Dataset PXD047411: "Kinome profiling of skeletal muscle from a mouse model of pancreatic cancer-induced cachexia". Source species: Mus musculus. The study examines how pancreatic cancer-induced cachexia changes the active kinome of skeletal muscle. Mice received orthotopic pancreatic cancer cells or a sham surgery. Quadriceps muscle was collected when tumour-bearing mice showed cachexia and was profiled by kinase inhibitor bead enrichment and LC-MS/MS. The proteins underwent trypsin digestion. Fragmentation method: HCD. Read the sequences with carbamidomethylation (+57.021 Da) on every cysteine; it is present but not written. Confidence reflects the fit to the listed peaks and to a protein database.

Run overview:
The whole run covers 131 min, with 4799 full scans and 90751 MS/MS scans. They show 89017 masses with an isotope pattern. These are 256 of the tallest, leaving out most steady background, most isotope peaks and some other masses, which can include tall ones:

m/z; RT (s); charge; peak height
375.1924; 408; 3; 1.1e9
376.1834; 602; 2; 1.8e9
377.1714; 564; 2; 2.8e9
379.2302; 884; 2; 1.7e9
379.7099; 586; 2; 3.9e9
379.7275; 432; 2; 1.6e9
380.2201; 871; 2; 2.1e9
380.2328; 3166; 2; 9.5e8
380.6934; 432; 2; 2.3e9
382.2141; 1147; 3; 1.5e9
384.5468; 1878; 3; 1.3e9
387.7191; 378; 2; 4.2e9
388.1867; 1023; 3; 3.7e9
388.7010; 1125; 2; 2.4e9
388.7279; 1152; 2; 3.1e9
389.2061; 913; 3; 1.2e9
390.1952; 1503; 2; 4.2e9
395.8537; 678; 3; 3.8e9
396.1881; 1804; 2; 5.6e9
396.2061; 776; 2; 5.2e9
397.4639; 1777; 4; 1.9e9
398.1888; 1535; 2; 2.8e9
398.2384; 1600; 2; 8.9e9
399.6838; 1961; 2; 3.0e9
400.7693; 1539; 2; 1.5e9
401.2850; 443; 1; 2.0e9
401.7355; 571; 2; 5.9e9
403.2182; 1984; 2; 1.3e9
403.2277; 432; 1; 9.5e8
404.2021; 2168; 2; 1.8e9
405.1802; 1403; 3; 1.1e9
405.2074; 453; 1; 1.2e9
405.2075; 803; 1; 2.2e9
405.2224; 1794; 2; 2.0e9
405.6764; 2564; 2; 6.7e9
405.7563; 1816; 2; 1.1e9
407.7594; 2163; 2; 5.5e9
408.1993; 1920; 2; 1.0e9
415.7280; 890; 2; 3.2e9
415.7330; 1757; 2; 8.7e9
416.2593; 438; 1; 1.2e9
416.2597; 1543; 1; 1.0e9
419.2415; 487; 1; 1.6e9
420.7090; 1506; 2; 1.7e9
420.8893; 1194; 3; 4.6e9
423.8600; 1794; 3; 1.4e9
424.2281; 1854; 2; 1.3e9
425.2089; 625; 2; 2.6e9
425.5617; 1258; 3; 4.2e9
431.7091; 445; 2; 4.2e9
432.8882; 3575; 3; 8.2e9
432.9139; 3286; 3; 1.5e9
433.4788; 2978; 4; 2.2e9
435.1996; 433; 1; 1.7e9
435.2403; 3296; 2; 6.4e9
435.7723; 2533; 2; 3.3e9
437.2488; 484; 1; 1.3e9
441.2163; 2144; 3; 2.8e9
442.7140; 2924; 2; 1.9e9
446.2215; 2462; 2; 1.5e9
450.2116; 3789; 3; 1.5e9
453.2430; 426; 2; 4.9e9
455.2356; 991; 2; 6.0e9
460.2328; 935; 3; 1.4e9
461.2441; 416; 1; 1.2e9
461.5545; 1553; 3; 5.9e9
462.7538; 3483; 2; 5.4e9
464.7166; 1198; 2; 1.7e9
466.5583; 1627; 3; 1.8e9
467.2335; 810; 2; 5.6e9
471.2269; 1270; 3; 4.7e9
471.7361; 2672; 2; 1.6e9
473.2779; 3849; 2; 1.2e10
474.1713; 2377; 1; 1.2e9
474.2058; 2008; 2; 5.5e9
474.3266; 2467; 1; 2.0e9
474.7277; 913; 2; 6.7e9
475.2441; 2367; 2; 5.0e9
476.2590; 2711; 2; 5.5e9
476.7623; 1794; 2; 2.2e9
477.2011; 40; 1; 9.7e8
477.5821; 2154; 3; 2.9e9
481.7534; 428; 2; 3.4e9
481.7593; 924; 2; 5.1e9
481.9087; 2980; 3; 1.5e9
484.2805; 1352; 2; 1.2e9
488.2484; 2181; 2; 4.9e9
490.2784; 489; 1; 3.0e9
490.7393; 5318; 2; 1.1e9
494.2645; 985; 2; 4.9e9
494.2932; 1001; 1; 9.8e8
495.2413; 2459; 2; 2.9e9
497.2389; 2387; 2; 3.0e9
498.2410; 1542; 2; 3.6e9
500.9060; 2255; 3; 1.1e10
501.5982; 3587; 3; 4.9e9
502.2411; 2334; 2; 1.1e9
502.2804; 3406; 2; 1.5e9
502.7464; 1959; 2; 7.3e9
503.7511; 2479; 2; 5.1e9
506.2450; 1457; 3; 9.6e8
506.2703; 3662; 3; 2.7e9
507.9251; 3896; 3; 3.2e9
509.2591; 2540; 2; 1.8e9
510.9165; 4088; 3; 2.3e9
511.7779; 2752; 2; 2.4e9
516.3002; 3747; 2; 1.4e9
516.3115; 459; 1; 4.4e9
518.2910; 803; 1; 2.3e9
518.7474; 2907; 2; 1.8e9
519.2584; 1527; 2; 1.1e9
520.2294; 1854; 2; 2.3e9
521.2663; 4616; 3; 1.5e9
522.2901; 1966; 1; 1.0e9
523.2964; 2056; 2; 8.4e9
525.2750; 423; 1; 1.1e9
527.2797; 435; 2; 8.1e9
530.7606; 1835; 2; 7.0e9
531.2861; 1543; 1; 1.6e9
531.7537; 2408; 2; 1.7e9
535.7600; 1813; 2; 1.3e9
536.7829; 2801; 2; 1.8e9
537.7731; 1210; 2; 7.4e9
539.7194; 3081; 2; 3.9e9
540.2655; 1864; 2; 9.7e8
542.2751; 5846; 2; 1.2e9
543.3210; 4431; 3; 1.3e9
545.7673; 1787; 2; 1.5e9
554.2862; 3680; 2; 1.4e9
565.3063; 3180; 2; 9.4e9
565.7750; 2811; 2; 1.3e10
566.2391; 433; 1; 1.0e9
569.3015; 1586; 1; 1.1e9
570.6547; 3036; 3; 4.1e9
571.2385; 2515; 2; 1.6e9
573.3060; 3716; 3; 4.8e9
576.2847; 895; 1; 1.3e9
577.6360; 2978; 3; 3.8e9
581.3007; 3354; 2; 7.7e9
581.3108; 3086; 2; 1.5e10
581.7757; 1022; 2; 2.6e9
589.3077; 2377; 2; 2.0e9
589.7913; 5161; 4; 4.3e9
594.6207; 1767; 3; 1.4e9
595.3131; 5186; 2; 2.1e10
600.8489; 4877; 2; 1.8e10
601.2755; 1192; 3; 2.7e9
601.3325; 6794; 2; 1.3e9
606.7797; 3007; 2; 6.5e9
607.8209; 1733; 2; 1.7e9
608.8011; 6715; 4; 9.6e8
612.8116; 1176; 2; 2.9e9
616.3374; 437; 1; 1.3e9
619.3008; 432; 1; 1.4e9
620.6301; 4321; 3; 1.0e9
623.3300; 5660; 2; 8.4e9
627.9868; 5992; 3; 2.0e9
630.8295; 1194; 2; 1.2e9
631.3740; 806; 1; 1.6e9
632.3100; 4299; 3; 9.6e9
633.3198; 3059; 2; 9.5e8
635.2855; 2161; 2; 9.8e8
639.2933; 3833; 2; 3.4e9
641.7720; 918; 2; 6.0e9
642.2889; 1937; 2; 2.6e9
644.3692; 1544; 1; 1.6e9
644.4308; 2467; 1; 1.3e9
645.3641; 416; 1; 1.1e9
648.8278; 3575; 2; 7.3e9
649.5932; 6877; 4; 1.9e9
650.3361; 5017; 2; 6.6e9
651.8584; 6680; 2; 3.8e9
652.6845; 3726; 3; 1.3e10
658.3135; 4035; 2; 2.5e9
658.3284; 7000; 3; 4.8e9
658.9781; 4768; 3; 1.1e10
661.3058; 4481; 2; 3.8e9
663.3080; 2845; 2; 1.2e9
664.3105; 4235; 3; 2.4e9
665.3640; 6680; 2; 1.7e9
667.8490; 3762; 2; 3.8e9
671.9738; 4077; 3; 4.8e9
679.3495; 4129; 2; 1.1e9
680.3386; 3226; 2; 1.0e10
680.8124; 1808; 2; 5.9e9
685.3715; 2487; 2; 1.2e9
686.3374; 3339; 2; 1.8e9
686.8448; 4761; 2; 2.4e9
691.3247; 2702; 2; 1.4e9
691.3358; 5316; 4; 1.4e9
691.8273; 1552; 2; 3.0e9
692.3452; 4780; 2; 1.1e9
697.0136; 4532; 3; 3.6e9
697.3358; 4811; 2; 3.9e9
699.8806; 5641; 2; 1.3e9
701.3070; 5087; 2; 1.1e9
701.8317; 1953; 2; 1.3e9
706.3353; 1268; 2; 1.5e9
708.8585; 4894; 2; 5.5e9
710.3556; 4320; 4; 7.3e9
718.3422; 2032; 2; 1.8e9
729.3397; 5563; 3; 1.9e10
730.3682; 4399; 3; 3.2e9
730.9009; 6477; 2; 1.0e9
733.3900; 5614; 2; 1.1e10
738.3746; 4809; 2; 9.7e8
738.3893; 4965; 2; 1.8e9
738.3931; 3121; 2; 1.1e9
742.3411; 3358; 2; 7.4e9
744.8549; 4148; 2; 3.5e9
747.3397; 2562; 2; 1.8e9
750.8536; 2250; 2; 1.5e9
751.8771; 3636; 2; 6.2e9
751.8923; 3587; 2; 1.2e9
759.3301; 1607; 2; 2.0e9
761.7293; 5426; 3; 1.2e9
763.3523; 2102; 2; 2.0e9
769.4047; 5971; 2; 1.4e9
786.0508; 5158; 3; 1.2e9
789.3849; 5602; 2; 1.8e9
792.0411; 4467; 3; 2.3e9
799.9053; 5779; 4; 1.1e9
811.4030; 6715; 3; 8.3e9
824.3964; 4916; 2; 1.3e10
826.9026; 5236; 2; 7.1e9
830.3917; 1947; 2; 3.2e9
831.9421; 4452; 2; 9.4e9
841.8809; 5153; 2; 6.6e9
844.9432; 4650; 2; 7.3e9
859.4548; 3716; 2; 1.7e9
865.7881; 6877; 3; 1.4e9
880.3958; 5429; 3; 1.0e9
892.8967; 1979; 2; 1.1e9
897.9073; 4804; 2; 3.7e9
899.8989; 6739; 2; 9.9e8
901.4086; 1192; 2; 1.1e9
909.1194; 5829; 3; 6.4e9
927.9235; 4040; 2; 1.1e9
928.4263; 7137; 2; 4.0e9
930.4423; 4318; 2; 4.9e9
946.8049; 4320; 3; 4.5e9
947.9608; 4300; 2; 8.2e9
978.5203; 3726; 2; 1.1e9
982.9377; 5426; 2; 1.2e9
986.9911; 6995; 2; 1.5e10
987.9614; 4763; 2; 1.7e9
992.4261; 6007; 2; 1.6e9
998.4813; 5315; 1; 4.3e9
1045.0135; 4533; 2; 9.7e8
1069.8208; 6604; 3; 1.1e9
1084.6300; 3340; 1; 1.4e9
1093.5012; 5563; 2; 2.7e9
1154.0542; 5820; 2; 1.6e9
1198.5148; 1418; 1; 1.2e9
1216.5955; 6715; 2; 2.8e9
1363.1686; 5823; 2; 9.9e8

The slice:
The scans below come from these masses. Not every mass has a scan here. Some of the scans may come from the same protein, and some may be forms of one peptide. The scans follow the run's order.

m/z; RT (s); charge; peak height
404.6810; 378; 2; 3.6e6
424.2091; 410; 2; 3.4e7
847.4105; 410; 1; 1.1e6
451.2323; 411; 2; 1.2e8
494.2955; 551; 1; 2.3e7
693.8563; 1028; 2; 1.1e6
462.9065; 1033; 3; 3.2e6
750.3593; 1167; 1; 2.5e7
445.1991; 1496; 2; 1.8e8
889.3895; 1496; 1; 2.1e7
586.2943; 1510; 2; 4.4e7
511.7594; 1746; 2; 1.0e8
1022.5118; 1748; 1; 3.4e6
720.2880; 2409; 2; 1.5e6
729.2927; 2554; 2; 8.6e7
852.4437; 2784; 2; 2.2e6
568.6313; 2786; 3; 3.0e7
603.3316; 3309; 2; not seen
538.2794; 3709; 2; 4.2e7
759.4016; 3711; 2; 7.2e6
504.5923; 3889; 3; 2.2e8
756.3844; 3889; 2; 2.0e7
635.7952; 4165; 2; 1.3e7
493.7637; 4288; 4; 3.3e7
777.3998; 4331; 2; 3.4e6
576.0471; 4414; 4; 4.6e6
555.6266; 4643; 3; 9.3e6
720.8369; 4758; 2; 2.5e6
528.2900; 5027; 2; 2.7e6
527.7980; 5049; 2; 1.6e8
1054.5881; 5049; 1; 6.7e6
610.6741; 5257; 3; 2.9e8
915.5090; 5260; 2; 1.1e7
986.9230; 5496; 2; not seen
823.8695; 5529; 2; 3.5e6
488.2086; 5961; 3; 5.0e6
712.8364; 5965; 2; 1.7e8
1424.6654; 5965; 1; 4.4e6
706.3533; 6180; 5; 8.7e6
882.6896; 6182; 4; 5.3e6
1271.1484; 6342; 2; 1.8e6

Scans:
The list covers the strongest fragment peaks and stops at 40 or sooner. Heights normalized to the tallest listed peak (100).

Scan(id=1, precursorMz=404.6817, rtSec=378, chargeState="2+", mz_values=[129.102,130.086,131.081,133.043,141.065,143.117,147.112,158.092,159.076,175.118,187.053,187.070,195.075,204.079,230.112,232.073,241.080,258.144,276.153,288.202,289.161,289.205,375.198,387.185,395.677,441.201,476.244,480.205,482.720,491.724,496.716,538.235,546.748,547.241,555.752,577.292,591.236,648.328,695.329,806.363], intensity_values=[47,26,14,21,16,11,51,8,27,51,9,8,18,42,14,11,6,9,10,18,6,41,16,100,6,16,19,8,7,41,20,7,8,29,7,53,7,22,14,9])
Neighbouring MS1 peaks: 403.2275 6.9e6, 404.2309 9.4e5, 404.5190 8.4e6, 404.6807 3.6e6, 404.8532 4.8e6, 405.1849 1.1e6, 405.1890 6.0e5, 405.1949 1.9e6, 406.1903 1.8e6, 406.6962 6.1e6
Rank 1: CATTAER
ID confidence: very high, 99%
Close rivals: none in contention
Protein: Titin (Ttn, A2ASS6)
Peak labels: 577.292 (y5), 175.118 (y1), 204.079 (a2), 648.328 (y6), 133.043 (a1), 476.244 (y4), 375.198 (y3), 230.112 (y4-NH3^2), 232.073 (b2), 158.092 (y1-NH3), 395.677 (parent-H2O^2)

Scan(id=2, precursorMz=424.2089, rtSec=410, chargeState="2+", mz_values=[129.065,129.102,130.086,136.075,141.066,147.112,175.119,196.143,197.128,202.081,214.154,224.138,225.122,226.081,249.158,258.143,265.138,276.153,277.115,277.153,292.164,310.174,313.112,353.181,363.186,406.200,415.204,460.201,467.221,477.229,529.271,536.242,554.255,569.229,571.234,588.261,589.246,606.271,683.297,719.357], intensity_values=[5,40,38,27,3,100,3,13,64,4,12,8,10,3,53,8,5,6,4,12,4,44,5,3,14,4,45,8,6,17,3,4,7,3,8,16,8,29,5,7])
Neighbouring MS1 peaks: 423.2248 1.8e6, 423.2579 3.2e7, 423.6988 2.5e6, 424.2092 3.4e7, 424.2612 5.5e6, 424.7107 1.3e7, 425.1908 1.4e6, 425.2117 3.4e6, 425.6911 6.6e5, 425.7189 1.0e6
Rank 1: QLENSEK
ID confidence: very high, 99%
Close rivals: none in contention
Protein: Titin (Ttn, A2ASS6)
Peak labels: 147.112 (y1), 415.204 (parent-H2O^2), 129.102 (y1-H2O), 130.086 (y1-NH3), 606.271 (y5), 477.229 (y4), 588.261 (y5-H2O), 363.186 (y3), 214.154 (a2), 225.122 (b2-NH3), 589.246 (y5-NH3), 460.201 (y4-NH3), 224.138 (b2-H2O), 258.143 (y2-H2O), 554.255 (b5-H2O), 719.357 (y6), 276.153 (y2), 467.221 (b4-H2O), 683.297 (b6-H2O), 202.081 (internal-NS), 353.181 (b3-H2O)

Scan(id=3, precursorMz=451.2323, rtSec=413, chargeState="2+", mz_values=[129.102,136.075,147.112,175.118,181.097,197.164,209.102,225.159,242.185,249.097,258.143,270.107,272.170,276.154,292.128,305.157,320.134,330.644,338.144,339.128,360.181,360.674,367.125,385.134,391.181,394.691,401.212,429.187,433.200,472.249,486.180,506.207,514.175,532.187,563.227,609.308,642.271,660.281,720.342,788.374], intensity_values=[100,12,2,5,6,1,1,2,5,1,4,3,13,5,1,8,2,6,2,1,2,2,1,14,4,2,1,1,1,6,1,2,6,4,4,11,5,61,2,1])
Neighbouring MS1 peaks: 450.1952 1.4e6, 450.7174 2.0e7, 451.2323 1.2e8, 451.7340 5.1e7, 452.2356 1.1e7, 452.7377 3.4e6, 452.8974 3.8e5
Rank 1: IKPGDDEK
ID confidence: very high, 99%
Close rivals: none in contention
Protein: Titin (Ttn, A2ASS6)
Peak labels: 129.102 (y1-H2O), 660.281 (y6), 385.134 (internal-PGDD), 514.175 (internal-PGDDE), 330.644 (y6^2), 276.154 (y2), 642.271 (y6-H2O), 242.185 (b2), 391.181 (y3), 563.227 (y5), 258.143 (y2-H2O), 270.107 (internal-PGD), 394.691 (y7^2), 147.112 (y1), 225.159 (b2-NH3), 506.207 (y4), 788.374 (y7)

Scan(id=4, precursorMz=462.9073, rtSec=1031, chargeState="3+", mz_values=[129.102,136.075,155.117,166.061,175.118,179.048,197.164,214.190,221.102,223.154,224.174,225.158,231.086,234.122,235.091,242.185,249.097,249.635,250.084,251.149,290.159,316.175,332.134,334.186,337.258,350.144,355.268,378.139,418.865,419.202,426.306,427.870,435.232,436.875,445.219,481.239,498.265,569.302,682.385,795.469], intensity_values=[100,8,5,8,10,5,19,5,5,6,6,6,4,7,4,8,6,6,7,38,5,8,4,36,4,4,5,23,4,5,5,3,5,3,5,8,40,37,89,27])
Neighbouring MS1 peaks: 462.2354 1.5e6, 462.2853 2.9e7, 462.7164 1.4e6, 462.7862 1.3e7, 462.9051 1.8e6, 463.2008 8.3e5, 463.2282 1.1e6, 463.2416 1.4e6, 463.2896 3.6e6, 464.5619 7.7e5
Rank 1: SKPSEPSEPTVTK
ID confidence: low, 50%
Close rivals: none in contention
Protein: Titin (Ttn, A2ASS6), if the peptide is right
Peak labels: 129.102 (y1-H2O)

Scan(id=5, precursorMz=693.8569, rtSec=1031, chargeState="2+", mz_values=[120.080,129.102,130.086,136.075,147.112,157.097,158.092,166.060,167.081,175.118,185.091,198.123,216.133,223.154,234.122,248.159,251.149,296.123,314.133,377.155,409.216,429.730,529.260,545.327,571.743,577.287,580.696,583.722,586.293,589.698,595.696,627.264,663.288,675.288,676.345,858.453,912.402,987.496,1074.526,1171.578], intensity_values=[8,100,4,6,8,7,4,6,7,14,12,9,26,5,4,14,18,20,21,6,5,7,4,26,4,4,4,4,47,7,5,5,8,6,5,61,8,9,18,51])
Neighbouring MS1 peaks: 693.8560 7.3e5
Rank 1: SKPSEPSEPTVTK
ID confidence: very high, 99%
Close rivals: none in contention
Protein: Titin (Ttn, A2ASS6)
Peak labels: 129.102 (y1-H2O), 858.453 (y8), 1171.578 (y11), 586.293 (y11^2), 216.133 (b2), 545.327 (y5), 314.133 (internal-PSE), 296.123 (internal-PSE-H2O), 1074.526 (y10), 248.159 (y2), 185.091 (internal-PS), 198.123 (b2-H2O), 987.496 (y9), 147.112 (y1), 167.081 (internal-PS-H2O), 157.097 (internal-PS-CO), 429.730 (y8^2), 627.264 (internal-PSEPSE), 130.086 (y1-NH3), 577.287 (y11-H2O^2), 529.260 (b5)

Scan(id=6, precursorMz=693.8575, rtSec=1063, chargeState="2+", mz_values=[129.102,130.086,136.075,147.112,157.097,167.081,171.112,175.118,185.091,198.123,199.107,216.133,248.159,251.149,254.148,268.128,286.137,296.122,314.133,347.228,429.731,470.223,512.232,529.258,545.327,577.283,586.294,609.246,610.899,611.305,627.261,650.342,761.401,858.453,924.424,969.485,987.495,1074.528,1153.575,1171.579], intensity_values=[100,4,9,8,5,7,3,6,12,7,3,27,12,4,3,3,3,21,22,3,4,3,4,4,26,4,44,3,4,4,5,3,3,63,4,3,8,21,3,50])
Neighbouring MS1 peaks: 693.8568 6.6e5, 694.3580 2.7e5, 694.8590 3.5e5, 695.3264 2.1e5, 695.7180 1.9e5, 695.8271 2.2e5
The same precursor as scan 5. The peaks in common include scan 5's y2, y5, y8, y8^2, y9, y10, y11 and y11^2.
Rank 1: SKPSEPSEPTVTK
ID confidence: very high, 99%
Close rivals: none in contention
Protein: Titin (Ttn, A2ASS6)
Peak labels: 129.102 (y1-H2O), 858.453 (y8), 1171.579 (y11), 586.294 (y11^2), 216.133 (b2), 545.327 (y5), 314.133 (internal-PSE), 296.122 (internal-PSE-H2O), 1074.528 (y10), 248.159 (y2), 185.091 (internal-PS), 987.495 (y9), 147.112 (y1), 167.081 (internal-PS-H2O), 198.123 (b2-H2O), 157.097 (internal-PS-CO), 627.261 (internal-PSEPSE), 577.283 (y11-H2O^2), 529.258 (b5), 429.731 (y8^2), 611.305 (internal-PSEPTV), 512.232 (b5-NH3), 130.086 (y1-NH3), 199.107 (b2-NH3), 1153.575 (y11-H2O), 650.342 (y12^2), 761.401 (y7), 470.223 (b9^2), 347.228 (y3), 969.485 (y9-H2O)

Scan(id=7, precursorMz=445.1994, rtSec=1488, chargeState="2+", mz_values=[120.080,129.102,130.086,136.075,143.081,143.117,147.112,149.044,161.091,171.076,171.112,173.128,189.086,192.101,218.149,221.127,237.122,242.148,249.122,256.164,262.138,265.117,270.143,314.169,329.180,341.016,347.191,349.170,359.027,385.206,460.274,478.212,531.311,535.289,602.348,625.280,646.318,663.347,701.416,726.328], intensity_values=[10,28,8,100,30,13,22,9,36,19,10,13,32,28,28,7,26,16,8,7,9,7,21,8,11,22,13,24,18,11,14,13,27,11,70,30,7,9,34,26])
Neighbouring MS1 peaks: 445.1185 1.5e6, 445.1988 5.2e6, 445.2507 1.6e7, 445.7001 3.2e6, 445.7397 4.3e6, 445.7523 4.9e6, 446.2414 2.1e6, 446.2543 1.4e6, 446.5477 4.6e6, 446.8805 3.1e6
Rank 1: YTFESDK
ID confidence: very high, 99%
Close rivals: none in contention
Protein: Titin (Ttn, A2ASS6)
Peak labels: 136.075 (imm(Y)), 625.280 (y5), 129.102 (y1-H2O), 237.122 (a2), 726.328 (y6), 349.170 (y3), 147.112 (y1), 478.212 (y4), 120.080 (imm(F)), 262.138 (y2), 130.086 (y1-NH3), 265.117 (b2)
Looks chimeric with: STVAALEAK [z=2] - 189.086 (b2), 218.149 (y2), 347.191 (y3), 460.274 (y4), 531.311 (y5), 602.348 (y6), 701.416 (y7)

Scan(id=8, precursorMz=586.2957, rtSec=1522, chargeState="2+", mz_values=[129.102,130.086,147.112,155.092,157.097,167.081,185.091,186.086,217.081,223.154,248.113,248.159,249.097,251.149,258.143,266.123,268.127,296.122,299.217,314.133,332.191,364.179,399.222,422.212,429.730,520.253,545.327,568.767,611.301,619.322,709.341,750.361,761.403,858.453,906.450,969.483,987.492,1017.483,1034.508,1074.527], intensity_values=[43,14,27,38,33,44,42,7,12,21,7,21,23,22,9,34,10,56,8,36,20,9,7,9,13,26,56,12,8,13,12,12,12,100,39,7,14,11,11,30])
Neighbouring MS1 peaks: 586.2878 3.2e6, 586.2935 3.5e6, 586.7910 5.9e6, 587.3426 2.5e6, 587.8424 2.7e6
Against scan 5, the neutral mass is about 215.12 Da lighter. Shared peaks include that scan's y1, y2, y5, y8, y8^2, y9 and y10. Shifted by that mass: scan 5's b5 to 314.133 (b3 here).
Rank 1: PSEPSEPTVTK
ID confidence: very high, 99%
Close rivals: none in contention
Protein: Titin (Ttn, A2ASS6)
Peak labels: 858.453 (y8), 545.327 (y5), 296.122 (b3-H2O), 167.081 (b2-H2O), 129.102 (y1-H2O), 185.091 (b2), 314.133 (b3), 157.097 (a2), 1074.527 (y10), 147.112 (y1), 248.159 (y2), 130.086 (y1-NH3), 987.492 (y9), 429.730 (y8^2), 217.081 (internal-SE), 761.403 (y7), 611.301 (internal-PSEPTV), 399.222 (internal-PTVT), 969.483 (y9-H2O)

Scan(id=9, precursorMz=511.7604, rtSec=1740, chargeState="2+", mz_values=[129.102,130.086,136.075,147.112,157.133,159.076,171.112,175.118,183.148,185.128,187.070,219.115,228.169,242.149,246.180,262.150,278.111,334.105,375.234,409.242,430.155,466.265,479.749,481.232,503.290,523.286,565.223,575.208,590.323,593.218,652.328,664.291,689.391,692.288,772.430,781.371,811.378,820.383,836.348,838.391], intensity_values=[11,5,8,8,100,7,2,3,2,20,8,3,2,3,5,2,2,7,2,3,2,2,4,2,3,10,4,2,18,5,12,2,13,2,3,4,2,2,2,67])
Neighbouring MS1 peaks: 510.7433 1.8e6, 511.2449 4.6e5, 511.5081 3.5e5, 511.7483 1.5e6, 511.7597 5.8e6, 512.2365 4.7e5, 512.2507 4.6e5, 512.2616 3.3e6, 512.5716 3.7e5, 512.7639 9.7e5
Rank 1: AIGEEGGYVK
ID confidence: very high, 99%
Close rivals: none in contention
Protein: Titin (Ttn, A2ASS6)
Peak labels: 157.133 (a2), 838.391 (y8), 185.128 (b2), 652.328 (y6), 129.102 (y1-H2O), 523.286 (y5), 187.070 (internal-GE), 147.112 (y1), 136.075 (imm(Y)), 159.076 (internal-GE-CO), 246.180 (y2), 130.086 (y1-NH3), 781.371 (y7), 409.242 (y3), 242.149 (b3), 278.111 (internal-GGY), 820.383 (y8-H2O), 466.265 (y4), 228.169 (y2-H2O), 171.112 (internal-IG)

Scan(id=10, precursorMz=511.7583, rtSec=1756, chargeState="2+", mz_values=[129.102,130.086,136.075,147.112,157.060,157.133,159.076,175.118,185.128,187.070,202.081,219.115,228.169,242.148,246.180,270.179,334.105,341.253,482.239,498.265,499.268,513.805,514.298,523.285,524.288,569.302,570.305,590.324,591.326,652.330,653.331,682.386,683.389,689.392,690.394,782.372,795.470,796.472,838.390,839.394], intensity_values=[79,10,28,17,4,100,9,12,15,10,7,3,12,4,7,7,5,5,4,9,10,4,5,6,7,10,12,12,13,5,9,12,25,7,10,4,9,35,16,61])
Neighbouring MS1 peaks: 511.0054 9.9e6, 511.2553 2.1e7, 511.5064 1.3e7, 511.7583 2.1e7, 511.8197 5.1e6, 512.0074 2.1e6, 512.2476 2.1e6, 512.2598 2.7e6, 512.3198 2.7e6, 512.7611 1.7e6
The same precursor as scan 9 and at about the same time. Shared peaks include that scan's b2, b3, y1, y2, y5, y6 and y8.
Rank 1: AIGEEGGYVK
ID confidence: very high, 99%
Close rivals: none in contention
Protein: Titin (Ttn, A2ASS6)
Peak labels: 157.133 (a2), 129.102 (y1-H2O), 136.075 (imm(Y)), 147.112 (y1), 838.390 (y8), 185.128 (b2), 228.169 (y2-H2O), 130.086 (y1-NH3), 246.180 (y2), 523.285 (y5), 652.330 (y6), 242.148 (b3)

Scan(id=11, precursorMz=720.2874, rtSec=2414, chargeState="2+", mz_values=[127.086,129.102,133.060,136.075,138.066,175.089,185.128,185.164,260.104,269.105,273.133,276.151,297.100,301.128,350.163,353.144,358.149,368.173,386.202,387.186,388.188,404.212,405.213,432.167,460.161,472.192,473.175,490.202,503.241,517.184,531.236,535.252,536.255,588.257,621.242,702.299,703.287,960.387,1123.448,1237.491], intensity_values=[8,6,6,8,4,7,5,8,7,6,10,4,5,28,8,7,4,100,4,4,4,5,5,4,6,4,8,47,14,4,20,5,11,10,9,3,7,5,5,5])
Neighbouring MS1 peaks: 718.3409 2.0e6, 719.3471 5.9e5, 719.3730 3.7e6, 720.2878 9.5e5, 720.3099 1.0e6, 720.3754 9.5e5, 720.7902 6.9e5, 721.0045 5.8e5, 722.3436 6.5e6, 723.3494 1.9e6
Rank 1: AMNYDDEVD[Dehydrated]ETR
ID confidence: very low, 10%
Close rivals: AMNYD[Dehydrated]DEVDETR [very low, 10%]; AMNYDD[Dehydrated]EVDETR [very low, 10%]
The site of the modification is ambiguous.
Protein: Titin (Ttn, A2ASS6), if the peptide is right
Peak labels (first sequence): 136.075 (imm(Y)), 175.089 (a2), 405.213 (y3), 960.387 (y8), 1123.448 (y9), 1237.491 (y10), 388.188 (y3-NH3), 472.192 (y8-NH3^2)

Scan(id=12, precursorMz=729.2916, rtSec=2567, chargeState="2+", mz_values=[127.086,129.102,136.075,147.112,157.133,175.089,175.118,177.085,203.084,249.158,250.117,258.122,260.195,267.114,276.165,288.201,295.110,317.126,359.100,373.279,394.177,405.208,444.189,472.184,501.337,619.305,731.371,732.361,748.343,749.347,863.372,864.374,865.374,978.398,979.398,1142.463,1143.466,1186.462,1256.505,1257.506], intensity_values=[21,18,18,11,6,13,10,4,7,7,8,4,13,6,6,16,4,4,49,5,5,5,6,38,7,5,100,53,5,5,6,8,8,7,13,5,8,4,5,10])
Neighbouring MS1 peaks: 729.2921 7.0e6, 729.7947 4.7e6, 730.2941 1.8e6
Rank 1: AMNYDDEVDETR
ID confidence: very high, 99%
Close rivals: none in contention
Protein: Titin (Ttn, A2ASS6)
Peak labels: 136.075 (imm(Y)), 175.089 (a2), 175.118 (y1), 203.084 (b2), 978.398 (y8), 276.165 (y2), 863.372 (y7), 748.343 (y6), 405.208 (y3), 619.305 (y5), 317.126 (b3)

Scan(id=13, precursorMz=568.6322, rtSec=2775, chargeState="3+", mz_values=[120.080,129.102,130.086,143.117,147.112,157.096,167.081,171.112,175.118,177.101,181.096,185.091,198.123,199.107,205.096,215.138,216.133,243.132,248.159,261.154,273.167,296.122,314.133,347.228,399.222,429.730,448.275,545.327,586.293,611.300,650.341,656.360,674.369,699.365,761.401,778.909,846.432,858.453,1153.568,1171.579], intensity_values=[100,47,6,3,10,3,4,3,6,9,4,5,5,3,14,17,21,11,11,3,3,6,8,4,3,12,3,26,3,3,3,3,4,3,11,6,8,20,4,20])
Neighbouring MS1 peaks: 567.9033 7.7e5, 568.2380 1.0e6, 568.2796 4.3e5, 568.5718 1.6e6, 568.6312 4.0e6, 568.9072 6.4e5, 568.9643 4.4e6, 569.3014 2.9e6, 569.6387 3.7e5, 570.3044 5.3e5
Compared with scan 6, the neutral mass is about 317.17 Da heavier. Recurring here: scan 6's y3, y5, y7, y8, y8^2, y11, y11^2 and y12^2. Moved by the same mass: that scan's b5 to 846.432 (b8 here).
Rank 1: FGLSKPSEPSEPTVTK
ID confidence: very high, 99%
Close rivals: none in contention
Protein: Titin (Ttn, A2ASS6)
Peak labels: 120.080 (imm(F)), 129.102 (y1-H2O), 545.327 (y5), 216.133 (internal-SK), 858.453 (y8), 1171.579 (y11), 205.096 (b2), 429.730 (y8^2), 761.401 (y7), 248.159 (y2), 147.112 (y1), 177.101 (a2), 846.432 (b8), 314.133 (internal-PSE), 778.909 (y15^2), 130.086 (y1-NH3), 296.122 (internal-PSE-H2O), 198.123 (internal-SK-H2O), 185.091 (internal-PS), 1153.568 (y11-H2O), 674.369 (y6), 167.081 (internal-PS-H2O), 181.096 (internal-PT-H2O), 347.228 (y3), 171.112 (internal-GL), 611.300 (internal-PSEPTV), 586.293 (y11^2), 157.096 (internal-PS-CO), 650.341 (y12^2), 656.360 (y6-H2O), 273.167 (y5^2), 399.222 (internal-PTVT), 143.117 (internal-GL-CO), 199.107 (internal-PT), 448.275 (y4)

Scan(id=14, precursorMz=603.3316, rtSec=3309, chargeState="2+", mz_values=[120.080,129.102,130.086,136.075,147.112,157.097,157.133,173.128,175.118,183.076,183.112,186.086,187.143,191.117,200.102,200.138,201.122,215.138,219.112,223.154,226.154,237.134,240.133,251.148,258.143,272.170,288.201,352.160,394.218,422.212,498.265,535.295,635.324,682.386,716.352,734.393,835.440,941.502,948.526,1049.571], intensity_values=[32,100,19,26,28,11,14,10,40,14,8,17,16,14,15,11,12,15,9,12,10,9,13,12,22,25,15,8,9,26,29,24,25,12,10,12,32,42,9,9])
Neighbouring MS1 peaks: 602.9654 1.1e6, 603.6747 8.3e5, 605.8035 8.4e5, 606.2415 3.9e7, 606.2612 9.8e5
Rank 1: GVTITVHPEPR
ID confidence: very high, 99%
Close rivals: none in contention
Protein: Titin (Ttn, A2ASS6)
Peak labels: 129.102 (a2), 175.118 (y1), 835.440 (y7), 498.265 (y4), 272.170 (y2), 635.324 (y5), 258.143 (b3), 187.143 (internal-TI-CO), 215.138 (internal-TI), 240.133 (b3-H2O), 201.122 (internal-VT), 734.393 (y6), 157.097 (b2), 173.128 (internal-VT-CO), 948.526 (y8), 1049.571 (y9), 237.134 (internal-VH), 183.112 (internal-VT-H2O)

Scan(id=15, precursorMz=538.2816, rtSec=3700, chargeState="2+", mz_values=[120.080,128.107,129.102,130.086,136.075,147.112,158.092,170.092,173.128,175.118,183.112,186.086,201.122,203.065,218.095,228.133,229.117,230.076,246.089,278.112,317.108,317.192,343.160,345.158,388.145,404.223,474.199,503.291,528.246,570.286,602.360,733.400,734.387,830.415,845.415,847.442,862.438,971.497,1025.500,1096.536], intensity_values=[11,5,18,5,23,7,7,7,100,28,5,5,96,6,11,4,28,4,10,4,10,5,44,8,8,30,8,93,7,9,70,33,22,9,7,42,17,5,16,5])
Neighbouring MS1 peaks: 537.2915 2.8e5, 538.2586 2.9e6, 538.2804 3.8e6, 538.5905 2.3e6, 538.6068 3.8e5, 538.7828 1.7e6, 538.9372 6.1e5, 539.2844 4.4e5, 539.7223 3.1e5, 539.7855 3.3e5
Rank 1: DLNMVVSAAR
ID confidence: very high, 99%
Close rivals: none in contention
Protein: Titin (Ttn, A2ASS6)
Peak labels: 201.122 (a2), 503.291 (y5), 602.360 (y6), 343.160 (b3), 847.442 (y8), 733.400 (y7), 404.223 (y4), 229.117 (b2), 175.118 (y1), 218.095 (internal-NM-CO), 246.089 (internal-NM), 345.158 (internal-NMV), 474.199 (b4), 158.092 (y1-NH3), 317.192 (y3), 228.133 (internal-LN)

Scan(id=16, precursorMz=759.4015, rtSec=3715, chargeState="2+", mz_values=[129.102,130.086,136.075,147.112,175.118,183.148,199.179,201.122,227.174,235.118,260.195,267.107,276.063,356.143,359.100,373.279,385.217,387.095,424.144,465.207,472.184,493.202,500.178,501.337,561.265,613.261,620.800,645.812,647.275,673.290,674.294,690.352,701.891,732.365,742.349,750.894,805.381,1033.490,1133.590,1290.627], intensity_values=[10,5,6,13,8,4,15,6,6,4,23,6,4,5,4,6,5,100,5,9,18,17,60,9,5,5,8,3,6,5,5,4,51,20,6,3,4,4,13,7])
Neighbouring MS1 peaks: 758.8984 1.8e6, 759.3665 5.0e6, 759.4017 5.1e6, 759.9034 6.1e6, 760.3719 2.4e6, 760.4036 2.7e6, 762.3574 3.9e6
Rank 1: DIRPENIIYQTR
ID confidence: very low, 30%
Close rivals: none in contention
Protein: Titin (Ttn, A2ASS6), if the peptide is right
Peak labels: 701.891 (y11^2), 1133.590 (y9), 175.118 (y1), 201.122 (a2), 136.075 (imm(Y)), 385.217 (b3), 750.894 (parent-NH3^2)

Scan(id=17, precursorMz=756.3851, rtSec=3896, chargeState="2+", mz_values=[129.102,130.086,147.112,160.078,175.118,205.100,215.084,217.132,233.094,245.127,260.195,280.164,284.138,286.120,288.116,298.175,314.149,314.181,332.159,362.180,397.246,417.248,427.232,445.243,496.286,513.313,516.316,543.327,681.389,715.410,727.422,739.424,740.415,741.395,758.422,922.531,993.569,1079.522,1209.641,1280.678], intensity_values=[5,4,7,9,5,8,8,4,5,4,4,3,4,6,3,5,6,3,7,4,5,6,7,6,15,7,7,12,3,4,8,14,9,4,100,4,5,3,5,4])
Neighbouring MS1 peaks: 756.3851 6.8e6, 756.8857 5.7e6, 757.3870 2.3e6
Rank 1: MTASEALQHPWLK
ID confidence: high, 90%
Close rivals: none in contention
Protein: Titin (Ttn, A2ASS6)
Peak labels: 543.327 (y4), 215.084 (b2-H2O), 205.100 (a2), 147.112 (y1), 286.120 (b3-H2O), 233.094 (b2), 129.102 (y1-H2O), 260.195 (y2), 130.086 (y1-NH3)

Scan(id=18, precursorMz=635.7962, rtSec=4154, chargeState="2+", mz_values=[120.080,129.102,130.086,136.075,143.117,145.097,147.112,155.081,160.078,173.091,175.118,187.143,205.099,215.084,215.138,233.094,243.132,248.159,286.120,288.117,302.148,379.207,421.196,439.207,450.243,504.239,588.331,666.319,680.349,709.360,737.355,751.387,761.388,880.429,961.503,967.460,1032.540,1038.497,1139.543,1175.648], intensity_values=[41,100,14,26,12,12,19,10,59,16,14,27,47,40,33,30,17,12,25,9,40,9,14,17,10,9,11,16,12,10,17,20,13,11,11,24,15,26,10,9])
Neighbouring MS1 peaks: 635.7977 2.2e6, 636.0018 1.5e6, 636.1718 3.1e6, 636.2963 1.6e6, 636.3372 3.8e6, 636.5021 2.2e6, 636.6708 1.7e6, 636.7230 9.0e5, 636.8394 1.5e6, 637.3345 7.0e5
Rank 1: MTASEALQHPW
ID confidence: very high, 99%
Close rivals: none in contention
Protein: Titin (Ttn, A2ASS6)
Peak labels: 205.099 (y1), 215.084 (b2-H2O), 302.148 (y2), 233.094 (b2), 1038.497 (y9), 286.120 (b3-H2O), 967.460 (y8), 751.387 (y6), 439.207 (y3), 421.196 (y3-H2O), 680.349 (y5), 880.429 (y7), 450.243 (internal-ALQH), 1139.543 (y10), 288.117 (internal-ASE), 379.207 (internal-LQH)

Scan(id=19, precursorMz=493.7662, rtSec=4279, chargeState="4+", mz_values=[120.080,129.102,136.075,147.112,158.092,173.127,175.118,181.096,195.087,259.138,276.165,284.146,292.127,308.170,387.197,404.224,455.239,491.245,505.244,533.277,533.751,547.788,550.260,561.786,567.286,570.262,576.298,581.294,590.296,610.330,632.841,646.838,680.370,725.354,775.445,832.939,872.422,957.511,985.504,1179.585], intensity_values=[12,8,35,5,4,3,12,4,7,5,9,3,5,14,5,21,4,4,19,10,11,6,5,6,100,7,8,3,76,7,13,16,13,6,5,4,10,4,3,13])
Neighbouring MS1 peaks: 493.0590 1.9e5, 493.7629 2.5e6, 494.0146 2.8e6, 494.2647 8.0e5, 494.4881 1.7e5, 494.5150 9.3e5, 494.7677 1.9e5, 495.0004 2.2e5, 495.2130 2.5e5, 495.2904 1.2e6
Rank 1: IGHFDIRPENIIYQTR
ID confidence: very high, 99%
Close rivals: none in contention
Protein: Titin (Ttn, A2ASS6)
Peak labels: 567.286 (y4), 590.296 (b10^2), 136.075 (imm(Y)), 404.224 (y3), 646.838 (b11^2), 308.170 (b3), 680.370 (y5), 1179.585 (b10), 120.080 (imm(F)), 175.118 (y1), 533.277 (b9^2), 276.165 (y2), 195.087 (internal-GH), 570.262 (b5), 259.138 (y2-NH3), 292.127 (internal-YQ), 775.445 (y6-H2O), 550.260 (y4-NH3), 387.197 (y3-NH3), 832.939 (y13^2), 455.239 (b4), 158.092 (y1-NH3), 284.146 (y4^2), 581.294 (b10-H2O^2)

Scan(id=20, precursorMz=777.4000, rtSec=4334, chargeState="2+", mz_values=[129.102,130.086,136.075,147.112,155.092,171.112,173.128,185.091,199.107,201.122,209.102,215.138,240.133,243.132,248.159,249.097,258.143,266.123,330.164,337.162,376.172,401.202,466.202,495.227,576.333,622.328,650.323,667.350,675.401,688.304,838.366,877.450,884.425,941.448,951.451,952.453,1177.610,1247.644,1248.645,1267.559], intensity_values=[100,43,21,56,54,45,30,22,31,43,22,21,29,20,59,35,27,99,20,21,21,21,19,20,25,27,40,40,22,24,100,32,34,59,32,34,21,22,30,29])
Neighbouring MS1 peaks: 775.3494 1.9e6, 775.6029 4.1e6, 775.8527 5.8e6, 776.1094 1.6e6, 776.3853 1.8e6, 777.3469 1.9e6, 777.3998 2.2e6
Rank 1: VASIEIGPVSGQIM[Oxidation]H
ID confidence: high, 85%
Close rivals: none in contention
Protein: Titin (Ttn, A2ASS6)
Peak labels: 941.448 (y9), 171.112 (b2), 884.425 (y8), 877.450 (y9-CH4SO), 240.133 (b3-H2O), 258.143 (b3), 688.304 (y6)

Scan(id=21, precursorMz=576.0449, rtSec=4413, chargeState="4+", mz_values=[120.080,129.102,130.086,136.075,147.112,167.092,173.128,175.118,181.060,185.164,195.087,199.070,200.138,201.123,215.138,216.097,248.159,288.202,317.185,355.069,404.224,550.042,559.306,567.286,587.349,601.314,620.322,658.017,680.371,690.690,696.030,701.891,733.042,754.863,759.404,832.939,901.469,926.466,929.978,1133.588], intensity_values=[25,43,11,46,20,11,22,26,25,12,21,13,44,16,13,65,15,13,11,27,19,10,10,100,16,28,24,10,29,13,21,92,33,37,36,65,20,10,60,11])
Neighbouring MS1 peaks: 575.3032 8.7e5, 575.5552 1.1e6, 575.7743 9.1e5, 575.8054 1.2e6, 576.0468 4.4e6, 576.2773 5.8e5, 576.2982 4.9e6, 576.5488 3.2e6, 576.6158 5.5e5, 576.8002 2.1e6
Relative to scan 19, the neutral mass is about 329.11 Da heavier. The peaks in common include scan 19's y1, y3, y4, y5 and y13^2. Moved by the same mass, divided by the ion's charge: scan 19's b10^2 to 754.863 (b13^2 here).
Rank 1: SQNIGHFDIRPENIIYQTR
ID confidence: very high, 99%
Close rivals: none in contention
Protein: Titin (Ttn, A2ASS6)
Peak labels: 567.286 (y4), 701.891 (y11^2), 216.097 (b2), 832.939 (y13^2), 929.978 (y15^2), 136.075 (imm(Y)), 754.863 (b13^2), 759.404 (y12^2), 680.371 (y5), 601.314 (y14^3), 175.118 (y1), 120.080 (imm(F)), 620.322 (y15^3), 696.030 (y17^3), 195.087 (internal-GH), 901.469 (y14^2), 404.224 (y3), 199.070 (b2-NH3), 167.092 (internal-GH-CO), 1133.588 (y9), 658.017 (y16^3)

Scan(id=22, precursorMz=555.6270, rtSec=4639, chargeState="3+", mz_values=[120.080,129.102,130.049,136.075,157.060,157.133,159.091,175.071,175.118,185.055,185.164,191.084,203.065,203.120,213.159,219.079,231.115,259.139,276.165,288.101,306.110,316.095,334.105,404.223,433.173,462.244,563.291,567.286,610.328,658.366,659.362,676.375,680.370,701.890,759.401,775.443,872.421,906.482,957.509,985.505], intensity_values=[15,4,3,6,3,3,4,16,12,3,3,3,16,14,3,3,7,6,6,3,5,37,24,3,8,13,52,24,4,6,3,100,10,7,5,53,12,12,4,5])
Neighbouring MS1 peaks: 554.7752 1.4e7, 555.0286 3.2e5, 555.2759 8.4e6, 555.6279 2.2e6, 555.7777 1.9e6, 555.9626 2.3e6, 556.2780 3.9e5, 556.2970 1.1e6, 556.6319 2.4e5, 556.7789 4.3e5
Relative to scan 19, the neutral mass is about 307.18 Da lighter. The peaks in common include scan 19's y1, y2, y3, y4 and y5. Moved by the same mass: that scan's b10 to 872.421 (b7 here).
Rank 1: FDIRPENIIYQTR
ID confidence: very high, 99%
Close rivals: none in contention
Protein: Titin (Ttn, A2ASS6)
Peak labels: 775.443 (y6-H2O), 567.286 (y4), 120.080 (imm(F)), 872.421 (b7), 175.118 (y1), 680.370 (y5), 701.890 (y11^2), 136.075 (imm(Y)), 276.165 (y2), 259.139 (y2-NH3), 759.401 (y12^2), 985.505 (b8), 957.509 (a8), 404.223 (y3)

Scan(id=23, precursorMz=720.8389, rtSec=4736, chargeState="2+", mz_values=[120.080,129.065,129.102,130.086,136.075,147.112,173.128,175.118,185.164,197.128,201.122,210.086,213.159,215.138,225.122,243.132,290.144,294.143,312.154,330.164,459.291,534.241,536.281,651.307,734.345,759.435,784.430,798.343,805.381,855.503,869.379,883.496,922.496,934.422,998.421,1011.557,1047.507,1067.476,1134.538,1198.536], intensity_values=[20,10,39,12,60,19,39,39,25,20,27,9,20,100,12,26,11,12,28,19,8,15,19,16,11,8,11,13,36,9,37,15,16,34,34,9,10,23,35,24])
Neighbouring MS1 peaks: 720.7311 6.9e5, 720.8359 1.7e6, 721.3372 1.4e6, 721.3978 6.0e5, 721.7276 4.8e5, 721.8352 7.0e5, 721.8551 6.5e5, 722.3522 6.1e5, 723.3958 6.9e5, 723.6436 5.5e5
Rank 1: EISLEAM[Oxidation]DFVDR
ID confidence: very high, 99%
Close rivals: none in contention
Protein: Titin (Ttn, A2ASS6)
Peak labels: 215.138 (a2), 175.118 (y1), 173.128 (internal-IS-CO), 869.379 (y7), 805.381 (y7-CH4SO), 1134.538 (y10-CH4SO), 998.421 (y8), 934.422 (y8-CH4SO), 312.154 (b3-H2O), 201.122 (internal-IS), 243.132 (b2), 1198.536 (y10), 120.080 (imm(F)), 330.164 (b3), 536.281 (y4), 651.307 (y5), 798.343 (y6), 225.122 (b2-H2O), 290.144 (y2), 734.345 (y6-CH4SO), 1047.507 (y9-CH4SO)

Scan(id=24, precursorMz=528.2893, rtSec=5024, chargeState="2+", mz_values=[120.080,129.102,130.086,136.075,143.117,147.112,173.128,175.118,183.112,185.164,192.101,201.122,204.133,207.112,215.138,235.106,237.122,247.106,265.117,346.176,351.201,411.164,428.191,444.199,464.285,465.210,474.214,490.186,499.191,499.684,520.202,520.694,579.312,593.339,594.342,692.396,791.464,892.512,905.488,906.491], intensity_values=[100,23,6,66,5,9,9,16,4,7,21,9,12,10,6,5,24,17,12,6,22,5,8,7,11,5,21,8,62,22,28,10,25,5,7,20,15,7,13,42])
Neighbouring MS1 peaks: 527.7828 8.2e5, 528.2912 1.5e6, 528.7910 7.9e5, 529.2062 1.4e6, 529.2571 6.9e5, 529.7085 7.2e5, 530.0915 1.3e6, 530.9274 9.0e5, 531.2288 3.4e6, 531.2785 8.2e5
Rank 1: YTVIN[Deamidated]LFGK
ID confidence: very high, 99%
Close rivals: none in contention
Protein: Titin (Ttn, A2ASS6)
Peak labels: 120.080 (imm(F)), 136.075 (imm(Y)), 579.312 (y5), 237.122 (a2), 129.102 (y1-H2O), 351.201 (y3), 692.396 (y6), 247.106 (b2-H2O), 791.464 (y7), 204.133 (y2), 265.117 (b2), 464.285 (y4), 201.122 (internal-TV), 147.112 (y1), 173.128 (internal-TV-CO), 892.512 (y8), 346.176 (b3-H2O), 130.086 (y1-NH3), 183.112 (internal-TV-H2O)

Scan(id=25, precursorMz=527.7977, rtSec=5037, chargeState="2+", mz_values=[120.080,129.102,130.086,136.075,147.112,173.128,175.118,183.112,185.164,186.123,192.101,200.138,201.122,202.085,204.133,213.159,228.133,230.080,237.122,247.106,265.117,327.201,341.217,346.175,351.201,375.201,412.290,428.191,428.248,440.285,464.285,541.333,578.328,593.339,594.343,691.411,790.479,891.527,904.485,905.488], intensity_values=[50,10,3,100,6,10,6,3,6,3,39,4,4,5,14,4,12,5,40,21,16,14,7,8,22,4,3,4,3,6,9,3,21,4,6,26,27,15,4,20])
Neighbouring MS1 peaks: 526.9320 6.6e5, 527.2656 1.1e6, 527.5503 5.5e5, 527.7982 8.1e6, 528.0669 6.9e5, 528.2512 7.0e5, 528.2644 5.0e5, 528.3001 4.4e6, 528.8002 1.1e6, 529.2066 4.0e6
Relative to scan 24, the neutral mass is about 0.98 Da lighter. Shared peaks include scan 24's b2, y1, y2, y3 and y4. Moved by the same mass: scan 24's y5 to 578.328, y6 to 691.411, y7 to 790.479, y8 to 891.527.
Rank 1: YTVINLFGK
ID confidence: very high, 99%
Close rivals: none in contention
Protein: Titin (Ttn, A2ASS6)
Peak labels: 136.075 (imm(Y)), 120.080 (imm(F)), 237.122 (a2), 790.479 (y7), 691.411 (y6), 351.201 (y3), 247.106 (b2-H2O), 578.328 (y5), 265.117 (b2), 891.527 (y8), 327.201 (internal-VIN), 204.133 (y2), 228.133 (internal-IN), 129.102 (y1-H2O), 173.128 (internal-TV-CO), 464.285 (y4), 346.175 (b3-H2O), 341.217 (internal-INL), 185.164 (internal-VI-CO), 440.285 (internal-VINL), 147.112 (y1), 201.122 (internal-TV), 375.201 (internal-NLF), 200.138 (internal-IN-CO), 213.159 (internal-VI), 186.123 (y2-H2O), 428.248 (internal-TVIN), 183.112 (internal-TV-H2O), 130.086 (y1-NH3)

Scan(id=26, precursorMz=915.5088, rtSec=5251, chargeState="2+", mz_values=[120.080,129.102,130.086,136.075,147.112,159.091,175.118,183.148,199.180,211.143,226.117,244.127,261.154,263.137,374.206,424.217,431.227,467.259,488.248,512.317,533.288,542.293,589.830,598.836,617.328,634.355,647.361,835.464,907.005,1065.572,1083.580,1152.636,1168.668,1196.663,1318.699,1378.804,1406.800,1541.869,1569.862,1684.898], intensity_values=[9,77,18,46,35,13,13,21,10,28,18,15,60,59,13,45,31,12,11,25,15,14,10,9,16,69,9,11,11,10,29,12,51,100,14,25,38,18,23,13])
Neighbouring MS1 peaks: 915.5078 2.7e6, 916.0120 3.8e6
Rank 1: LLERPPEFTLPLYNK
ID confidence: very high, 99%
Close rivals: none in contention
Protein: Titin (Ttn, A2ASS6)
Peak labels: 1196.663 (b10), 129.102 (y1-H2O), 634.355 (y5), 261.154 (y2), 1168.668 (a10), 136.075 (imm(Y)), 424.217 (y3), 1406.800 (b12), 147.112 (y1), 1083.580 (b9), 211.143 (internal-LP), 1378.804 (a12), 512.317 (b4), 1569.862 (b13), 183.148 (internal-LP-CO), 130.086 (y1-NH3), 1541.869 (a13), 617.328 (y5-NH3), 244.127 (y2-NH3), 533.288 (b9-H2O^2), 542.293 (b9^2), 1318.699 (y11), 374.206 (internal-PLY), 488.248 (internal-PLYN), 835.464 (b7), 199.180 (a2), 1065.572 (b9-H2O), 589.830 (b10-H2O^2), 120.080 (imm(F)), 647.361 (b11^2), 598.836 (b10^2)

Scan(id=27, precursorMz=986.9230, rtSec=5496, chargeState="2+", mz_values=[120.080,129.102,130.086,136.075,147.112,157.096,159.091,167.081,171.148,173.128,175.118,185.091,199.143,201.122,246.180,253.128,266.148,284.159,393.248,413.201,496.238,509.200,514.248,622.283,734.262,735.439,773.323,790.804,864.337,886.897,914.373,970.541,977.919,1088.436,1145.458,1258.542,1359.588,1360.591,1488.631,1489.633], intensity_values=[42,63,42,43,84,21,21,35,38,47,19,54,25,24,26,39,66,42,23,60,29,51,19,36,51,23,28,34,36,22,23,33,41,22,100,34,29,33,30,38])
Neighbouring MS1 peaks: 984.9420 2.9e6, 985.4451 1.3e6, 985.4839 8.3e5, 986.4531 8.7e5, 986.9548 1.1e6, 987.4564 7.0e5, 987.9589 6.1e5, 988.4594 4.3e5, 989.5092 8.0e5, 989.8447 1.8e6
Rank 1: VVNDYGEDSSYAELFVK and a calcium ion in place of two protons (+37.947 Da), position not fixed by the fragments
ID confidence: low, 40%
Close rivals: none in contention
Protein: Titin (Ttn, A2ASS6), if the peptide is right
Peak labels: 147.112 (y1), 129.102 (y1-H2O), 136.075 (imm(Y)), 120.080 (imm(F)), 130.086 (y1-NH3), 977.919 (parent-H2O^2), 171.148 (a2), 773.323 (y13^2), 246.180 (y2), 199.143 (b2), 393.248 (y3)

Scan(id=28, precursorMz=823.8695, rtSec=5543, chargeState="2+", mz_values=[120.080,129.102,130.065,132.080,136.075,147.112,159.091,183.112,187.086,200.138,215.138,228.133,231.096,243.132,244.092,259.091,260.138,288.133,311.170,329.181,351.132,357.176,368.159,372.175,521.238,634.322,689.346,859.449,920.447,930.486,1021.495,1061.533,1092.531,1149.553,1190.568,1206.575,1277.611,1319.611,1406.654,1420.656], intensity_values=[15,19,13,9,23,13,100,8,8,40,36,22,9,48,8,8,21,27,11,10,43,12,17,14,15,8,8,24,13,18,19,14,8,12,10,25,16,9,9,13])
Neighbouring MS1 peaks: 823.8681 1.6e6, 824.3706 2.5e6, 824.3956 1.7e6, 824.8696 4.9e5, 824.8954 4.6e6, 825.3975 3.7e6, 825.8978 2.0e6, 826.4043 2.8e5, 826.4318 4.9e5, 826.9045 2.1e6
Rank 1: IENYDQSTQVTWY
ID confidence: very low, 35%
Close rivals: none in contention
Protein: Titin (Ttn, A2ASS6), if the peptide is right
Peak labels: 159.091 (imm(W)), 243.132 (b2), 215.138 (a2), 136.075 (imm(Y)), 368.159 (y2), 357.176 (b3), 329.181 (a3)

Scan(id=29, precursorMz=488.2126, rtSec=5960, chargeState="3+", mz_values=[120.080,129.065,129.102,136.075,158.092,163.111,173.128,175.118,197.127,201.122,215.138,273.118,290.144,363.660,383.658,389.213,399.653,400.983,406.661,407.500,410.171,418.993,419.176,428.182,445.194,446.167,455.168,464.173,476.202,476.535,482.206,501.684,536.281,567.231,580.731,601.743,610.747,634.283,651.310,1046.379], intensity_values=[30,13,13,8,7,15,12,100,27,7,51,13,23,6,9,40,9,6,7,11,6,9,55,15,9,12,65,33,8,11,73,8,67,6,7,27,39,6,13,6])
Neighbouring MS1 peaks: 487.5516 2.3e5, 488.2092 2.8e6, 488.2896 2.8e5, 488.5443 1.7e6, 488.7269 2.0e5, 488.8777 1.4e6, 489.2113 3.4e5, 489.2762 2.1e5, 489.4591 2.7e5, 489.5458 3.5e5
Compared with scan 23, the neutral mass is about 21.95 Da heavier. The peaks in common include scan 23's y1, y2, y4 and y5.
Rank 1: EISLEAMDFVDR, carrying a potassium ion in place of a proton (+37.956 Da) at an undetermined site
ID confidence: high, 90%
Close rivals: none in contention
Protein: Titin (Ttn, A2ASS6)
Peak labels: 175.118 (y1), 482.206 (parent-H2O^3), 536.281 (y4), 215.138 (a2), 389.213 (y3), 610.747 (y10^2), 120.080 (imm(F)), 601.743 (y10-H2O^2), 290.144 (y2), 273.118 (y2-NH3), 651.310 (y5), 173.128 (internal-IS-CO), 407.500 (y10^3), 501.684 (y8-H2O^2), 158.092 (y1-NH3), 201.122 (internal-IS), 634.283 (y5-NH3), 567.231 (y9^2)

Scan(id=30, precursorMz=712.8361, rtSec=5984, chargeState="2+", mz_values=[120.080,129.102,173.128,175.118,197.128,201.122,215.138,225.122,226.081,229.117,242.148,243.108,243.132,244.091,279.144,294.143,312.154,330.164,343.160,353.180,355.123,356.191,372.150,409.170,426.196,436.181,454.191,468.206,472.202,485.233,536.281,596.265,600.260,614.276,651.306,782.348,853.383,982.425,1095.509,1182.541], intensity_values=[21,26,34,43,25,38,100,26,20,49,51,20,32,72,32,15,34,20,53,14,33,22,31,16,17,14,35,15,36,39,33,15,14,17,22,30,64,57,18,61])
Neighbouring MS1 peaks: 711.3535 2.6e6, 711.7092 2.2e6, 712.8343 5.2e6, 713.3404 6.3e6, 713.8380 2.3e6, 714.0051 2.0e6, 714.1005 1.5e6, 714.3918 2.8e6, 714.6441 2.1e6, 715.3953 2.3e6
Against scan 23, this peptide measures about 16.01 Da lighter. Shared peaks include that scan's b2, b3, y1, y4 and y5. Shifted by that mass: scan 23's y6 to 782.348, y7 to 853.383, y8 to 982.425, y10 to 1182.541.
Rank 1: EISLEAMDFVDR
ID confidence: very high, 99%
Close rivals: none in contention
Protein: Titin (Ttn, A2ASS6)
Peak labels: 215.138 (a2), 853.383 (y7), 1182.541 (y10), 982.425 (y8), 175.118 (y1), 201.122 (internal-IS), 173.128 (internal-IS-CO), 312.154 (b3-H2O), 536.281 (y4), 243.132 (b2), 782.348 (y6), 225.122 (b2-H2O), 651.306 (y5), 120.080 (imm(F)), 330.164 (b3), 1095.509 (y9)

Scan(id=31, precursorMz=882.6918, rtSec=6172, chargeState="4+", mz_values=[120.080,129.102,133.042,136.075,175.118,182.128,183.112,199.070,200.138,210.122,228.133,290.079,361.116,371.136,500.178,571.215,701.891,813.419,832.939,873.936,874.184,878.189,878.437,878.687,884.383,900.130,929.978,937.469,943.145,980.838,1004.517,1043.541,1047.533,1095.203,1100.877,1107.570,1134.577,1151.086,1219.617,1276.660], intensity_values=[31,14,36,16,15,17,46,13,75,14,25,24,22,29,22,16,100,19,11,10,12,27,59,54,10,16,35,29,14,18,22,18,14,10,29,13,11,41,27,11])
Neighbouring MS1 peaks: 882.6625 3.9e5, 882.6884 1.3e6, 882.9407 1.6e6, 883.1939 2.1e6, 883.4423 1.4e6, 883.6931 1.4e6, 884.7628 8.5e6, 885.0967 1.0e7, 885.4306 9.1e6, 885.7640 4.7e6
Relative to scan 21, this peptide measures about 1226.59 Da heavier. The peaks in common include scan 21's y1, y11^2, y13^2 and y15^2.
Rank 1: QVCEALEFLHSQNIGHFDIRPENIIYQTR
ID confidence: very high, 99%
Close rivals: none in contention
Protein: Titin (Ttn, A2ASS6)
Peak labels: 701.891 (y11^2), 200.138 (a2), 878.437 (parent-NH3^4), 878.687 (parent-NH3^4 M+1), 1151.086 (y19^2), 133.042 (imm(C(cam))), 929.978 (y15^2), 120.080 (imm(F)), 371.136 (b3-NH3), 1100.877 (y27^3), 1219.617 (y20^2), 878.189 (parent-H2O^4), 228.133 (b2), 290.079 (internal-CE), 361.116 (internal-CEA), 500.178 (b4-NH3), 1004.517 (y25^3), 813.419 (y20^3), 980.838 (y24^3), 1043.541 (y17^2), 136.075 (imm(Y)), 571.215 (b5-NH3), 900.130 (y22^3), 175.118 (y1), 943.145 (y23^3), 210.122 (b2-H2O), 1047.533 (y26^3), 1107.570 (y18^2), 832.939 (y13^2)

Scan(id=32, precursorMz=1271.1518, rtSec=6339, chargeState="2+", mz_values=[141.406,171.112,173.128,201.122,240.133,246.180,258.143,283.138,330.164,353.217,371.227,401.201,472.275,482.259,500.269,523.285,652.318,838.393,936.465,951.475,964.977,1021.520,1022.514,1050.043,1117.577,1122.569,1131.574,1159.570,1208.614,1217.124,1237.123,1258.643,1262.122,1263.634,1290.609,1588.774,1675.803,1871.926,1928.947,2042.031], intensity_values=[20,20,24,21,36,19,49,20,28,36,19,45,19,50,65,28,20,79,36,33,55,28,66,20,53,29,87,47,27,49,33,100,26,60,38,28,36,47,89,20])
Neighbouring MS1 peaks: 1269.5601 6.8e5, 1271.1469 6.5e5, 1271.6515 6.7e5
Compared with scan 9, this peptide measures about 1518.78 Da heavier. Shared peaks include that scan's y2, y5 and y8.
Rank 1: VASIEIGPVSGQIMHAIGEEGGYVK
ID confidence: very high, 99%
Close rivals: none in contention
Protein: Titin (Ttn, A2ASS6)
Peak labels: 1928.947 (y19), 838.393 (y8), 1022.514 (y10), 500.269 (b5), 964.977 (y19^2), 482.259 (b5-H2O), 258.143 (b3), 1871.926 (y18), 1159.570 (y11), 401.201 (internal-ASIE), 1290.609 (y12), 936.465 (y18^2), 1675.803 (y16), 240.133 (b3-H2O), 353.217 (b4-H2O), 951.475 (y9), 523.285 (y5), 330.164 (internal-SIE), 1021.520 (y20^2), 1588.774 (y15), 173.128 (internal-SI-CO), 201.122 (internal-SI), 2042.031 (y20), 171.112 (b2), 472.275 (a5), 371.227 (b4), 246.180 (y2)

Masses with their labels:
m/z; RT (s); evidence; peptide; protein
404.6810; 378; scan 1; CATTAER; Ttn
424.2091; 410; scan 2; QLENSEK; Ttn
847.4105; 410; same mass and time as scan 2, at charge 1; QLENSEK; Ttn
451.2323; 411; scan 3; IKPGDDEK; Ttn
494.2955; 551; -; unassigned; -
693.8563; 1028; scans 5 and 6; SKPSEPSEPTVTK; Ttn
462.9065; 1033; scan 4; SKPSEPSEPTVTK (only a guess); Ttn, if the peptide is right
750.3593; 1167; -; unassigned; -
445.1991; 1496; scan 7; YTFESDK; Ttn
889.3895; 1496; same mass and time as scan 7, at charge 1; YTFESDK; Ttn
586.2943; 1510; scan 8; PSEPSEPTVTK; Ttn
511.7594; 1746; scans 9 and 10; AIGEEGGYVK; Ttn
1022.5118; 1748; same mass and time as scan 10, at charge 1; AIGEEGGYVK; Ttn
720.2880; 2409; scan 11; AMNYDDEVD[Dehydrated]ETR (only a guess); Ttn, if the peptide is right
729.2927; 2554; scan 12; AMNYDDEVDETR; Ttn
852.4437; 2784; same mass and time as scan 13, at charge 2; FGLSKPSEPSEPTVTK; Ttn
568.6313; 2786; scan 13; FGLSKPSEPSEPTVTK; Ttn
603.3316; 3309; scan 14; GVTITVHPEPR; Ttn
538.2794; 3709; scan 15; DLNMVVSAAR; Ttn
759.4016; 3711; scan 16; DIRPENIIYQTR (only a guess); Ttn, if the peptide is right
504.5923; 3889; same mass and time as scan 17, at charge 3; MTASEALQHPWLK; Ttn
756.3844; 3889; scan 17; MTASEALQHPWLK; Ttn
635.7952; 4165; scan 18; MTASEALQHPW; Ttn
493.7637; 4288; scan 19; IGHFDIRPENIIYQTR; Ttn
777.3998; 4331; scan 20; VASIEIGPVSGQIM[Oxidation]H; Ttn
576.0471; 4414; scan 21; SQNIGHFDIRPENIIYQTR; Ttn
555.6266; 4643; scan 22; FDIRPENIIYQTR; Ttn
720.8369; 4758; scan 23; EISLEAM[Oxidation]DFVDR; Ttn
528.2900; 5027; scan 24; YTVIN[Deamidated]LFGK; Ttn
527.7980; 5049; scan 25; YTVINLFGK; Ttn
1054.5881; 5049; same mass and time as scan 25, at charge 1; YTVINLFGK; Ttn
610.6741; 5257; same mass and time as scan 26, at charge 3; LLERPPEFTLPLYNK; Ttn
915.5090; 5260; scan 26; LLERPPEFTLPLYNK; Ttn
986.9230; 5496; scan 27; VVNDYGEDSSYAELFVK with a calcium ion in place of two protons (+37.947 Da) (unlocalised) (only a guess); Ttn, if the peptide is right
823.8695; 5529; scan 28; IENYDQSTQVTWY (only a guess); Ttn, if the peptide is right
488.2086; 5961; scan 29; EISLEAMDFVDR and a potassium ion in place of a proton (+37.956 Da), position not fixed by the fragments; Ttn
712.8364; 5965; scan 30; EISLEAMDFVDR; Ttn
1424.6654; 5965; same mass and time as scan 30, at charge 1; EISLEAMDFVDR; Ttn
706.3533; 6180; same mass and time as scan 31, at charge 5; QVCEALEFLHSQNIGHFDIRPENIIYQTR; Ttn
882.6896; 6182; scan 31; QVCEALEFLHSQNIGHFDIRPENIIYQTR; Ttn
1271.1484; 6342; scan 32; VASIEIGPVSGQIMHAIGEEGGYVK; Ttn

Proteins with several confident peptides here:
- Scans 1, 2, 3, 5, 6, 7, 8, 9, 10, 12, 13, 14, 15, 17, 18, 19, 20, 21, 22, 23, 24, 25, 26, 29, 30, 31 and 32: 22 peptides of Titin (Ttn, A2ASS6). These scans cover residues 32950-32956, 32968-32976, 32989-33004, 33010-33021, 33143-33171, 33262-33273, 33283-33295, 33322-33331, 33351-33375, 33397-33403, 33473-33487, 33498-33508, 33518-33525 and 33527-33533 of its 35213 residues. Scans 4, 11, 16, 27 and 28 may belong here too.